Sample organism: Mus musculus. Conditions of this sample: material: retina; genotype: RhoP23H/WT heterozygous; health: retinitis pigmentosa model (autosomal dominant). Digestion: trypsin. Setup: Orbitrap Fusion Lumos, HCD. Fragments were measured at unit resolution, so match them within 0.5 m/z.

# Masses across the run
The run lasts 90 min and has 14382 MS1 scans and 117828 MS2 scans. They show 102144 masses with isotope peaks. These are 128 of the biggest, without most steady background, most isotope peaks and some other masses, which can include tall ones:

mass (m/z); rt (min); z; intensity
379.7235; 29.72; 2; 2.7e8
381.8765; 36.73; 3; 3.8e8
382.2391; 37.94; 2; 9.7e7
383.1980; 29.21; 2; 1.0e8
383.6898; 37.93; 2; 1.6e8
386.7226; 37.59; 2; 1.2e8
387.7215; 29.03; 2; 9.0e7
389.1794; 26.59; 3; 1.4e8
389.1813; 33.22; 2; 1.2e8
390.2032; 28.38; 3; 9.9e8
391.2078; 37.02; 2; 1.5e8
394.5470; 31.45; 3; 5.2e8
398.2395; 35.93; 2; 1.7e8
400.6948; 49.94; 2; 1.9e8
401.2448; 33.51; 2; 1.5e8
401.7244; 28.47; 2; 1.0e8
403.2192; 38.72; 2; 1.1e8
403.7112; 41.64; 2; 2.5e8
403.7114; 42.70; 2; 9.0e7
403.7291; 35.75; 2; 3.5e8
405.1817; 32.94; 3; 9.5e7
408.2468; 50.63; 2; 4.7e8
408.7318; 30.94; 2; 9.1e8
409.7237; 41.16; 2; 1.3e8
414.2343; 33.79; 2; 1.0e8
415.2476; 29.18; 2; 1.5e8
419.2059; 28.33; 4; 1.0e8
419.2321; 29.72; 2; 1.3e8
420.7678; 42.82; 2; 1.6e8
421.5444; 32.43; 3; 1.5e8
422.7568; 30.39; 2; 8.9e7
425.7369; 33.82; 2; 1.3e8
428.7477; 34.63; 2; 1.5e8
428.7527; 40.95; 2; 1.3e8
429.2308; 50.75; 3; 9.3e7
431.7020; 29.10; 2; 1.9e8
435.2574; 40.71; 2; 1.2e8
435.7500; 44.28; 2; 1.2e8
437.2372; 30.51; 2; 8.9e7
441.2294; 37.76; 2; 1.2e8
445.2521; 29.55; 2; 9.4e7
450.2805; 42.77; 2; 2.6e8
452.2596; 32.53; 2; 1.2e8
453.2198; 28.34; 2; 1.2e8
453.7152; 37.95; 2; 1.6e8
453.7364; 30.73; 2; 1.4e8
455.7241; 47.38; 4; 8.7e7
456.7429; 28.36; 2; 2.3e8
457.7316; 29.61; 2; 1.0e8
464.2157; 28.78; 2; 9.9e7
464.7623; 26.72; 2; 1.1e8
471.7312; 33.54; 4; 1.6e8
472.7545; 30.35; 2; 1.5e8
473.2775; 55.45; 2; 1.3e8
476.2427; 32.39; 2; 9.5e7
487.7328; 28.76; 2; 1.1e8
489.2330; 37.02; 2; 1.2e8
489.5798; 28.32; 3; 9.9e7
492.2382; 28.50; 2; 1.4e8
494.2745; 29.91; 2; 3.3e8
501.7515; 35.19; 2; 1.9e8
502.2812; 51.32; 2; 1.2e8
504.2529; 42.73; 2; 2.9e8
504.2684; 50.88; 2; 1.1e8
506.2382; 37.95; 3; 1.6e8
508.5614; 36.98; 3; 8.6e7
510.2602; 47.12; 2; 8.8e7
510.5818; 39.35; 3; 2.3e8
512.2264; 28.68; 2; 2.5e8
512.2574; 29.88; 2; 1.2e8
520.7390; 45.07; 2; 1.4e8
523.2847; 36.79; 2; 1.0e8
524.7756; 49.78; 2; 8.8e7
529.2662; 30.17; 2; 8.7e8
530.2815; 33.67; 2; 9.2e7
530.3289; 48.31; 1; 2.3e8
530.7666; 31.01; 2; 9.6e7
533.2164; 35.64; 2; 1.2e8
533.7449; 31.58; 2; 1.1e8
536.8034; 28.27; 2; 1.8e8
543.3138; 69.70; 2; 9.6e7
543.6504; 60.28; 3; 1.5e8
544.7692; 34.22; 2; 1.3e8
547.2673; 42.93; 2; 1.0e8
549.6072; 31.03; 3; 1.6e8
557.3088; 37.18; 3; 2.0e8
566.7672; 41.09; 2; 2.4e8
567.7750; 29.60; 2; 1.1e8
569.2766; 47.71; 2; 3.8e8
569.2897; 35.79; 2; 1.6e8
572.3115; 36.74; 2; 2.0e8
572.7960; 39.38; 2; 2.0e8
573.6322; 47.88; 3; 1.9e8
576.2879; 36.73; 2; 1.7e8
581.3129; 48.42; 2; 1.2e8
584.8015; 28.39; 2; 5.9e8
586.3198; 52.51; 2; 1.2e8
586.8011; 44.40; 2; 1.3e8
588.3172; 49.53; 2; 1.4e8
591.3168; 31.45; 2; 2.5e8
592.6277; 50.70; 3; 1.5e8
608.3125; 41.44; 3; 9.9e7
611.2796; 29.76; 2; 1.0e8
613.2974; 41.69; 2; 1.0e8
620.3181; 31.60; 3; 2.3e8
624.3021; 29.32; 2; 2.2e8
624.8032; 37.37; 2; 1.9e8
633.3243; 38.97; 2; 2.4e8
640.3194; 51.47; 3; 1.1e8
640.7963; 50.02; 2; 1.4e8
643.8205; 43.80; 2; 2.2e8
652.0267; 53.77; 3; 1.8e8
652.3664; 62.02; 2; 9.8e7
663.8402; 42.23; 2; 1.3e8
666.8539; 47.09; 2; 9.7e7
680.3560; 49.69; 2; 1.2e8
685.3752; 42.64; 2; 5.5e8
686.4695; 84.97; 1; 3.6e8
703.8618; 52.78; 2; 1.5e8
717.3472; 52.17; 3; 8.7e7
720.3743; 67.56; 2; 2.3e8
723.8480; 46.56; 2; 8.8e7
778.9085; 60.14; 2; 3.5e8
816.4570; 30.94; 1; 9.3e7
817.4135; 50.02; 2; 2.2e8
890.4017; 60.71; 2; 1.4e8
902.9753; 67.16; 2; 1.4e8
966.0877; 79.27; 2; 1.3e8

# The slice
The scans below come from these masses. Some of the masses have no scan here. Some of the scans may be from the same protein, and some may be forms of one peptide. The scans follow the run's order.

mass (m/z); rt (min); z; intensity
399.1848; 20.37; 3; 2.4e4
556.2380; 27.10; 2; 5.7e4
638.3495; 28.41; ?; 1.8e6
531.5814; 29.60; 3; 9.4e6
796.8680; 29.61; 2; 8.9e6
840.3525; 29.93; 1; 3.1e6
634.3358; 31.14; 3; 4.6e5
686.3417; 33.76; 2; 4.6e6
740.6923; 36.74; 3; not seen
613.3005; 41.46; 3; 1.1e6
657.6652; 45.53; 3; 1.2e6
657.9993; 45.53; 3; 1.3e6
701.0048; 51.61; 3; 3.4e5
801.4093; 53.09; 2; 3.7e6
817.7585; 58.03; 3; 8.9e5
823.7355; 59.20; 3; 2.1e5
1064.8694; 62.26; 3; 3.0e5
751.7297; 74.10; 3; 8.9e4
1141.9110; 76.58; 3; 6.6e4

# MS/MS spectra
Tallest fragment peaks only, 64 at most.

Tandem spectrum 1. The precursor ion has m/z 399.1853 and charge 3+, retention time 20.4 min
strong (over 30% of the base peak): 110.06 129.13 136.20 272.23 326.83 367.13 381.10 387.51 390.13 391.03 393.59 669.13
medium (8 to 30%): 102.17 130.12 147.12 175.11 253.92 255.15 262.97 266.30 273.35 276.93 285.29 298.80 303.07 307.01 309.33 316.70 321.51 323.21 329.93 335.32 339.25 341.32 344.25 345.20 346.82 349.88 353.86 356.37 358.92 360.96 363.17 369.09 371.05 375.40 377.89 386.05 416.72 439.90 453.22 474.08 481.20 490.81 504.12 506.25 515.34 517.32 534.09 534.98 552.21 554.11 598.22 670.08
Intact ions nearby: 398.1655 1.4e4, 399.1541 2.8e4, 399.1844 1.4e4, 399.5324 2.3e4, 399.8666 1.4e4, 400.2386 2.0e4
Assignment: GAHGGTAEQDPR (0.99)
What each peak is:
272.23,y2
129.13,b2
393.59,p-H2O(3+)
110.06,immonium H
341.32,b8(2+)
515.34,y4
175.11,y1
276.93,b7(2+)
552.21,b7
323.21,b4
481.20,b6

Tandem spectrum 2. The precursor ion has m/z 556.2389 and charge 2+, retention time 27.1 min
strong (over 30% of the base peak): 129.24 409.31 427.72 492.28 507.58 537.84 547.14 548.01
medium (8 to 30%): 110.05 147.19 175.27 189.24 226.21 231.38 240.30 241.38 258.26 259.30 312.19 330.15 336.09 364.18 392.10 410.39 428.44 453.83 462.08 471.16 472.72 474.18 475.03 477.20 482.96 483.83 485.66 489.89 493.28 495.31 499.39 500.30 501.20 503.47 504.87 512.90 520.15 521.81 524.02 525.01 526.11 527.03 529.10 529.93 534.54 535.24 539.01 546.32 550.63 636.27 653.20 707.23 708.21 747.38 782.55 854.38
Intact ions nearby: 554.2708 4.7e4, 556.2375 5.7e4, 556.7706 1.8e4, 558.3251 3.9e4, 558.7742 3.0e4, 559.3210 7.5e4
Assignment: EEAEEDPHR (0.99)
What each peak is:
547.14,p-H2O(2+)
409.31,y3
653.20,y5
175.27,y1
312.19,y2 or b3-H2O
259.30,b2
410.39,y3 isotope
330.15,b3
110.05,immonium H

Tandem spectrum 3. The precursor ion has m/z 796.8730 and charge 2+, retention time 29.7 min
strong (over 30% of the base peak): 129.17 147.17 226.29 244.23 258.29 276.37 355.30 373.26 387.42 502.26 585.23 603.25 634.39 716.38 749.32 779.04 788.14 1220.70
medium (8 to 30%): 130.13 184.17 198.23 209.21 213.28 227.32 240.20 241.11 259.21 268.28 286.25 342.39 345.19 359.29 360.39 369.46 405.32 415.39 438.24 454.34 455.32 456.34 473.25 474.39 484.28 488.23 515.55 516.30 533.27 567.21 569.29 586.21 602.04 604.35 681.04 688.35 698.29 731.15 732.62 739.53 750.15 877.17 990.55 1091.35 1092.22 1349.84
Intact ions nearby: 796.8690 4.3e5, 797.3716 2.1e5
Assignment: DKEETIQDTQEEK (0.99)
What each peak is:
129.17,y1-H2O
373.26,b3
244.23,b2
634.39,y5
276.37,y2
1220.70,y10
749.32,y6
716.38,b6
355.30,b3-H2O
502.26,b4
788.14,p-H2O(2+)
585.23,b5-H2O
147.17,y1
603.25,b5
533.27,y4
405.32,y3
739.53,y12(2+)
516.30,y4-NH3
345.19,a3
990.55,y8
484.28,b4-H2O
602.04,y10-H2O(2+)
604.35,b5 isotope
750.15,y6 isotope

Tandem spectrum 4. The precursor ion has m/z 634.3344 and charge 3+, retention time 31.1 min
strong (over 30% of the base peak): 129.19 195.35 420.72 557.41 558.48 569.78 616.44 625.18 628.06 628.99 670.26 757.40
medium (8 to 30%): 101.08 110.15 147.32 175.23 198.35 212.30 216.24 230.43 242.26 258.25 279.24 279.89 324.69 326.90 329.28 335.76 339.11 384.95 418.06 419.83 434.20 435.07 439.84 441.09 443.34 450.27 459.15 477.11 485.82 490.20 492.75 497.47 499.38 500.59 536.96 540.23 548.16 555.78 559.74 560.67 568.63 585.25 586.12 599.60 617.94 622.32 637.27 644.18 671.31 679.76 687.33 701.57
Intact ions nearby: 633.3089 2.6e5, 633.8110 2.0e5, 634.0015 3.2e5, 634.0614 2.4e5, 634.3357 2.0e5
Assignment: KLQESTQTVQSLHGSTR via the M+1 peak (0.85); alternatively anything else (0.15)
What each peak is:
557.41,y5
757.40,y7
670.26,y6
628.06,p-H2O(3+)
558.48,y5 isotope
110.15,immonium H
687.33,b6
701.57,y13(2+)
258.25,y2-H2O
242.26,b2
499.38,b4
101.08,a1
443.34,y8(2+)
671.31,y6 isotope
175.23,y1
459.15,b8(2+)
492.75,y9(2+)

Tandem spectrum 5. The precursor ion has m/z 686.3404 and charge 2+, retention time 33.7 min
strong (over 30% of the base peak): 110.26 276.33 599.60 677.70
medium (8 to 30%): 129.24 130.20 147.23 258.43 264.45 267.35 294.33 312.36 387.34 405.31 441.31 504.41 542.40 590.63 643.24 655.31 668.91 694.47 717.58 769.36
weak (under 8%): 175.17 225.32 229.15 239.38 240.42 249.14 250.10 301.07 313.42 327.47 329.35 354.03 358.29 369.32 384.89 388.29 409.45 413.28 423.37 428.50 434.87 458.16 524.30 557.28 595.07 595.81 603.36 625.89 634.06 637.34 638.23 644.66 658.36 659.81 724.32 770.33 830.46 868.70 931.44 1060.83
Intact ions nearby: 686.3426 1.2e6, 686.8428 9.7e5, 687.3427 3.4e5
Assignment: SSHETLNVVEEK (0.99)
What each peak is:
599.60,y10(2+)
677.70,p-H2O(2+)
276.33,y2
110.26,immonium H
312.36,b3
441.31,b4
387.34,y3-H2O
504.41,y4
643.24,y11(2+)
147.23,y1 or a2
405.31,y3
294.33,b3-H2O
769.36,b7
129.24,y1-H2O
542.40,b5
717.58,y6
590.63,y10-H2O(2+)
655.31,b6
637.34,b6-H2O
1060.83,y9
770.33,b7 isotope
868.70,b8
524.30,b5-H2O
603.36,y5
830.46,y7
413.28,a4
175.17,b2
638.23,b6-H2O isotope
423.37,b4-H2O

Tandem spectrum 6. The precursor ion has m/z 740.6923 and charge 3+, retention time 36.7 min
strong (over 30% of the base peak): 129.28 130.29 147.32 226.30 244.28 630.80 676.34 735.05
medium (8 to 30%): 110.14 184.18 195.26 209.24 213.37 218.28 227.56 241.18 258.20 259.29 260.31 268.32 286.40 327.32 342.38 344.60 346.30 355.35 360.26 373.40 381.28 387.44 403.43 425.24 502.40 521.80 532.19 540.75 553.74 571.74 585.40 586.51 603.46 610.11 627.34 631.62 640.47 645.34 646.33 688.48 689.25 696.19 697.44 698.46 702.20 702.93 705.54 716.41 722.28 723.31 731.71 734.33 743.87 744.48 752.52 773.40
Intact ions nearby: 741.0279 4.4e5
Assignment: DKEETIQDTQEEKLEGGAAK via the M+1 peak (0.80); alternatively DKEETIQ[+0.9840]DTQEEKLEGGAAK (0.05); alternatively anything else (0.15)
What each peak is for the first candidate:
129.28,y1-H2O
244.28,b2
226.30,b2-H2O
147.32,y1
630.80,y12(2+)
403.43,y5
355.35,b3-H2O
373.40,b3
218.28,y2
502.40,b4
752.52,y14(2+)
603.46,b5
387.44,y8(2+) or y11(3+)
698.46,b6-H2O
585.40,b5-H2O
346.30,y4
688.48,y13(2+) or a6

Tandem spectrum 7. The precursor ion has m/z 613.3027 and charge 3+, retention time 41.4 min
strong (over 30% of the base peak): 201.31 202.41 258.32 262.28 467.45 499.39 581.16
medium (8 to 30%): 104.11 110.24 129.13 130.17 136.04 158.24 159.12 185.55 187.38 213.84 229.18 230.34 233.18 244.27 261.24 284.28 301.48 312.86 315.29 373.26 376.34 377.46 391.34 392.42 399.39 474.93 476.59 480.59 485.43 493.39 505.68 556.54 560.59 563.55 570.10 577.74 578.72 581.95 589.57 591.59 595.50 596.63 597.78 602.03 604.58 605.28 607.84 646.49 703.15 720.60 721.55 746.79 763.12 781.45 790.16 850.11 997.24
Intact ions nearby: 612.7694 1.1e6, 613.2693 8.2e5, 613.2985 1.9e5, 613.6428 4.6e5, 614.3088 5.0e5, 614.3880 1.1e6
Assignment: QGGRGPGAASEHQQEISK via the M+1 peak (0.50); alternatively anything else (0.50)
What each peak is:
129.13,y1-H2O
110.24,immonium H
399.39,b4

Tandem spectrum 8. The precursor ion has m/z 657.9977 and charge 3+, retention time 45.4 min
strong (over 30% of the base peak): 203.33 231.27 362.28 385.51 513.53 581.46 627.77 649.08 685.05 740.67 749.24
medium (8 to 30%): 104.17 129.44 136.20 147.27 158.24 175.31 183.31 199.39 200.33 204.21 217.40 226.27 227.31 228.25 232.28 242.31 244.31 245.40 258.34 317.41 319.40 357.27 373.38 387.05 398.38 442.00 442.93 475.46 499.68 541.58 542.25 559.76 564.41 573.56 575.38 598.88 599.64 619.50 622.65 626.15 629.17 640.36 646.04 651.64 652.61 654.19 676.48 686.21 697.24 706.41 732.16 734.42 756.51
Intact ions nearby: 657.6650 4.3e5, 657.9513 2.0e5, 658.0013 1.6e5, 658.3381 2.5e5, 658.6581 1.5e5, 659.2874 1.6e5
Assignment: MVMIQDGPQNTGADKPLR via the M+1 peak (0.85); alternatively anything else (0.15)
What each peak is:
627.77,y12(2+)
203.33,a2
231.27,b2
749.24,y14(2+)
685.05,y13(2+)
513.53,y4
362.28,b3
385.51,y3
581.46,y16(3+)
158.24,y1-NH3
598.88,y11(2+)
756.51,y7
475.46,b4
104.17,immonium M
175.31,y1

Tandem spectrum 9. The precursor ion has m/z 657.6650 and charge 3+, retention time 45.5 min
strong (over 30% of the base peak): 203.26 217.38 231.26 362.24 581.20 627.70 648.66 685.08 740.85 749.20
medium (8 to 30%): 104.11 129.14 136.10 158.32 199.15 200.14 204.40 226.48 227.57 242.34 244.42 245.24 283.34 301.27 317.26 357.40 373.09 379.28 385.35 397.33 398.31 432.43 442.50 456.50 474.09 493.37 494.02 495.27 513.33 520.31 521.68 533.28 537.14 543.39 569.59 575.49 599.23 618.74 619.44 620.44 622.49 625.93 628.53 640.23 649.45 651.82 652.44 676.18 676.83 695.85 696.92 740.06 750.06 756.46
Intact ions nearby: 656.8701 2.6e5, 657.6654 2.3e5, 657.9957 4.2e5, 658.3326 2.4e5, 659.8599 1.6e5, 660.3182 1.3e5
Assignment: MVMIQDGPQNTGADKPLR (0.99)
What each peak is:
203.26,a2
749.20,y14(2+)
627.70,y12(2+)
231.26,b2
581.20,y16(3+)
685.08,y13(2+)
362.24,b3
513.33,y4
385.35,y3
599.23,y11(2+) or b11-H2O(2+)
756.46,y7
104.11,immonium M

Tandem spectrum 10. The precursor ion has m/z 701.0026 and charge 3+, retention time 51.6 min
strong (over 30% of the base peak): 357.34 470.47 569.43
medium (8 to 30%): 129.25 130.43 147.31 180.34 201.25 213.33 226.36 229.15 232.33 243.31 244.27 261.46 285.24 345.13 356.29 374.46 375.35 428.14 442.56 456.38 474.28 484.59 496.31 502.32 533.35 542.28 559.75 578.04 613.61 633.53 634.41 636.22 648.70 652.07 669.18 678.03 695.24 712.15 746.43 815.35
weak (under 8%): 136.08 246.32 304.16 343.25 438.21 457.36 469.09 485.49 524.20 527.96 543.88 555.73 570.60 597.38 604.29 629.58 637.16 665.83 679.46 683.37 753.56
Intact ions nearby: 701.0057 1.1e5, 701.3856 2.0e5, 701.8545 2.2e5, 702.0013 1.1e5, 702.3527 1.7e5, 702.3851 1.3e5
Assignment: KNPGVGN[+0.9840]GDDEAAELMQQVK (0.70); alternatively KNPGVGNGDDEAAELMQQVK via the M+1 peak (0.20)
What each peak is for the first candidate:
357.34,y3-NH3
569.43,b12-H2O(2+)
633.53,y5
746.43,y6
695.24,p-H2O(3+)
502.32,y4
374.46,y3
147.31,y1
129.25,y1-H2O
634.41,y5 isotope
226.36,b2-NH3
243.31,b2
496.31,b5
246.32,y2

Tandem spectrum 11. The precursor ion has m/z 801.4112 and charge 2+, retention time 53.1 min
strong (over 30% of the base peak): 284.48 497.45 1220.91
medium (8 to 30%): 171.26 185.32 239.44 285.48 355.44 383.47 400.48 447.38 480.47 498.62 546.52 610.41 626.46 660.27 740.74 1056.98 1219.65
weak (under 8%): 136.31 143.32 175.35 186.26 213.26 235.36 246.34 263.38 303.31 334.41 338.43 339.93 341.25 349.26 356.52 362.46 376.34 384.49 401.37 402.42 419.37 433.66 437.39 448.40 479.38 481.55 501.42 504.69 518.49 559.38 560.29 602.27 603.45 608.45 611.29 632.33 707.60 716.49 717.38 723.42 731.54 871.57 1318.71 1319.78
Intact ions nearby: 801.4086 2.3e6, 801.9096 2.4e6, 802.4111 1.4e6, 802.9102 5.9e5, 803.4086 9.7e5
Assignment: VALVYGQMNEPPGAR (0.99)
What each peak is:
497.45,y5
284.48,b3
1219.65,y11
171.26,b2
740.74,y7
383.47,b4
498.62,y5 isotope
355.44,a4
480.47,y5-NH3
626.46,y6
400.48,y4
610.41,y11(2+)
546.52,b5
660.27,y12(2+)
723.42,y7-NH3
1318.71,y12
716.49,y13(2+)
175.35,y1
143.32,a2
136.31,immonium Y
518.49,a5
731.54,b7
1319.78,y12 isotope
384.49,b4 isotope
871.57,y8
603.45,b6
246.34,y2
479.38,y5-H2O
303.31,y3
608.45,y6-H2O
481.55,y5-NH3 isotope
401.37,y4 isotope

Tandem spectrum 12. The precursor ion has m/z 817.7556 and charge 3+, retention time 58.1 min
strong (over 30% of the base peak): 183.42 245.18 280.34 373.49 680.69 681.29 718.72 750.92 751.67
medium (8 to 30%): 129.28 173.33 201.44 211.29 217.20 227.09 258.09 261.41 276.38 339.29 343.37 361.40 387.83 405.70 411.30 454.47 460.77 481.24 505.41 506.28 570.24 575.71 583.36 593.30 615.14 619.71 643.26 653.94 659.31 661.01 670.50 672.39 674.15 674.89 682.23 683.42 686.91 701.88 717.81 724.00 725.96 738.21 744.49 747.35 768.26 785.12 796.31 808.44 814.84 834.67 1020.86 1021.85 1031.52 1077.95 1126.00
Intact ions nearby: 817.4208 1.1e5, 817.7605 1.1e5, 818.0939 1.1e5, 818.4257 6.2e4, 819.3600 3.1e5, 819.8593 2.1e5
Assignment: VTPLPFQPQASSHETLN[+0.9840]VVEEK (0.50); alternatively anything else (0.50)
What each peak is:
681.29,y18(3+)
183.42,b2-H2O
718.72,y6
280.34,b3-H2O
201.44,b2
173.33,a2
276.38,y2
411.30,b4
129.28,y1-H2O
1077.95,y19(2+)
785.12,y21(3+)

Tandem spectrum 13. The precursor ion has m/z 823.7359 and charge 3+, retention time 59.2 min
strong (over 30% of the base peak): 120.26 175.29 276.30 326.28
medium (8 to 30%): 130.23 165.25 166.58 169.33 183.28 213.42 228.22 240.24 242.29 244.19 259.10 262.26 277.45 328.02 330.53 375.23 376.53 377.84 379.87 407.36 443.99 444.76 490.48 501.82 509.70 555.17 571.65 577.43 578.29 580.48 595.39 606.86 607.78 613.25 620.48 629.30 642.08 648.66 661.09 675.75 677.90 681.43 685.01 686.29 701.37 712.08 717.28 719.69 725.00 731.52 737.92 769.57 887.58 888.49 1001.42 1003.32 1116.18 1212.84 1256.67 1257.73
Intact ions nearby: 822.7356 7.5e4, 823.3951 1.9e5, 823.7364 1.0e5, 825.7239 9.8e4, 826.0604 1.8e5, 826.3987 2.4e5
Assignment: FQVPTAHSEMQPLDPAAASISDR via the M+1 peak (0.85); alternatively anything else (0.15)
What each peak is:
276.30,b2
120.26,immonium F
175.29,y1
648.66,y6
887.58,y9
1256.67,b11
375.23,b3
719.69,y7
1212.84,y12
577.43,y5
606.86,y12(2+)
1257.73,b11 isotope
490.48,y4
888.49,y9 isotope
725.00,b13-H2O(2+)

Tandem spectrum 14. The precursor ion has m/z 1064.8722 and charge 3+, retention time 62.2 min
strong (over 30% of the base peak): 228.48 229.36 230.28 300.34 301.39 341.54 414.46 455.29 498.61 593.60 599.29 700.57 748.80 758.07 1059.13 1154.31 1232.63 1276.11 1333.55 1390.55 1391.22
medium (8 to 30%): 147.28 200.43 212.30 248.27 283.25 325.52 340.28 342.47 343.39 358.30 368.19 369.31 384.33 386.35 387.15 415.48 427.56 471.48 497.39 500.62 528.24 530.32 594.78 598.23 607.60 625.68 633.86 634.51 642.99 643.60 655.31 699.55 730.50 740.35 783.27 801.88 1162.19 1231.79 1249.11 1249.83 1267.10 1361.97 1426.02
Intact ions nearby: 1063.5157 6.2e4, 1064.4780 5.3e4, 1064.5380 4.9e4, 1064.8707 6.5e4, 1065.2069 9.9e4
Assignment: IDGGAGGDSGVLLTAQTITSESASTTTTTHITK via the M+1 peak (0.75); alternatively IDGGAGGDSGVLLTAQ[+0.9840]TITSESASTTTTTHITK (0.10); alternatively anything else (0.15)
The 1 Da shift has two readings: isotope or deamidation.
What each peak is for the first candidate:
498.61,y4
599.29,y5
414.46,b5
700.57,y6
748.80,b17-H2O(2+)
300.34,y5(2+)
386.35,a5
730.50,b9
248.27,y2
643.60,b8
147.28,y1
1231.79,y24(2+) or y12-NH3
500.62,b12(2+) or a7
471.48,b6
801.88,y7
415.48,b5 isotope

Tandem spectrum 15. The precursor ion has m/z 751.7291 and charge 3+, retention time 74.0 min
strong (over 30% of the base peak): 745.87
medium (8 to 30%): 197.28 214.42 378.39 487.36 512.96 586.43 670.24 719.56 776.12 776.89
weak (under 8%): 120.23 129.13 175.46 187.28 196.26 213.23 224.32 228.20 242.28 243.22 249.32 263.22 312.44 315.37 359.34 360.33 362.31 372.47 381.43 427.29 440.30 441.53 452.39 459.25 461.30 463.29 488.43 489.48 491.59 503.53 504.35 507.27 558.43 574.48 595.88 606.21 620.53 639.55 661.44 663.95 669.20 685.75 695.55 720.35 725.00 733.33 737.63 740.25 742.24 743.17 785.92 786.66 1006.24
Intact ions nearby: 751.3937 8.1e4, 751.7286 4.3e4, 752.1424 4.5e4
Assignment: QLFDVVIVQADKPNFFTDR via the M+1 peak (0.75); alternatively QLFDVVIVQADKPN[+0.9840]FFTDR (0.05); alternatively anything else (0.20)
The 1 Da shift has two readings: isotope or deamidation.
What each peak is for the first candidate:
719.56,y12(2+)
487.36,b4-NH3
670.24,y11(2+) or b12-H2O(2+)
586.43,b5-NH3
776.12,y13(2+)
512.96,y8(2+) or b9-H2O(2+)
242.28,b2
488.43,b4-NH3 isotope
504.35,b4

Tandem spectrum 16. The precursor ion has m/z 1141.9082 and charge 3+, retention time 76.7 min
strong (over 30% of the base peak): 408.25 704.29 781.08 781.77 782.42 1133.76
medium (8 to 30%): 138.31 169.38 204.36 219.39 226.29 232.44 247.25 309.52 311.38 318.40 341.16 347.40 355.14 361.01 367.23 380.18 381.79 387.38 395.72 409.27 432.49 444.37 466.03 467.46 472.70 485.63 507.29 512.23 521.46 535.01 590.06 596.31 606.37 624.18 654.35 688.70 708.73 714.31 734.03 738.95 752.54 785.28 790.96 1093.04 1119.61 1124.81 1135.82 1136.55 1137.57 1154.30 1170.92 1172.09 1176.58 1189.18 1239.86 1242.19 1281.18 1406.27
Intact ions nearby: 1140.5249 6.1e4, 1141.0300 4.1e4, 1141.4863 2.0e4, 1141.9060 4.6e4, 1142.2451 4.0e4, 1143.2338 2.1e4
Assignment: no peptide assigned

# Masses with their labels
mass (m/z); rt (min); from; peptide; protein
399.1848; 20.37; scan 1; GAHGGTAEQDPR; Epb41l2
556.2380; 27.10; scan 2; EEAEEDPHR; Epb41l2
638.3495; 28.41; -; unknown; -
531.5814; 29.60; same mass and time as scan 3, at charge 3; DKEETIQDTQEEK; Epb41l2
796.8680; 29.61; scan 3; DKEETIQDTQEEK; Epb41l2
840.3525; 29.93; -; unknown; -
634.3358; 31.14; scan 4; KLQESTQTVQSLHGSTR via the M+1 peak; Cdc42bpb
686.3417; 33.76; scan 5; SSHETLNVVEEK; Epb41l2
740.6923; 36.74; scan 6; DKEETIQDTQEEKLEGGAAK via the M+1 peak (modification uncertain); Epb41l2
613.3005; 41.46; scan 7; QGGRGPGAASEHQQEISK via the M+1 peak (only a guess); Cdc42bpb, if the peptide is right
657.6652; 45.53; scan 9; MVMIQDGPQNTGADKPLR; Fubp1
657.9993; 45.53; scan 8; MVMIQDGPQNTGADKPLR via the M+1 peak; Fubp1
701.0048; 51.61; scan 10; KNPGVGN[+0.9840]GDDEAAELMQQVK (modification uncertain); Mapre1
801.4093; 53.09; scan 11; VALVYGQMNEPPGAR; Atp5f1b
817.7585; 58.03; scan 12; VTPLPFQPQASSHETLN[+0.9840]VVEEK (uncertain); Epb41l2, if the peptide is right
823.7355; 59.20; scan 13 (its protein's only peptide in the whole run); FQVPTAHSEMQPLDPAAASISDR via the M+1 peak; Fam219a (rests on one peptide)
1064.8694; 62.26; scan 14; IDGGAGGDSGVLLTAQTITSESASTTTTTHITK via the M+1 peak (uncertain); Epb41l2
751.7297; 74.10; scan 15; QLFDVVIVQADKPNFFTDR via the M+1 peak (uncertain); Nt5dc2
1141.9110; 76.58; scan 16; unknown; -

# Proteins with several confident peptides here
- Scans 1, 2, 3, 5, 6 and 14: 6 peptides of Band 4.1-like protein 2 (Epb41l2, O70318). These scans cover residues 165-184, 665-676, 811-831 and 894-926 of its 988 residues. Scan 12 may belong here too.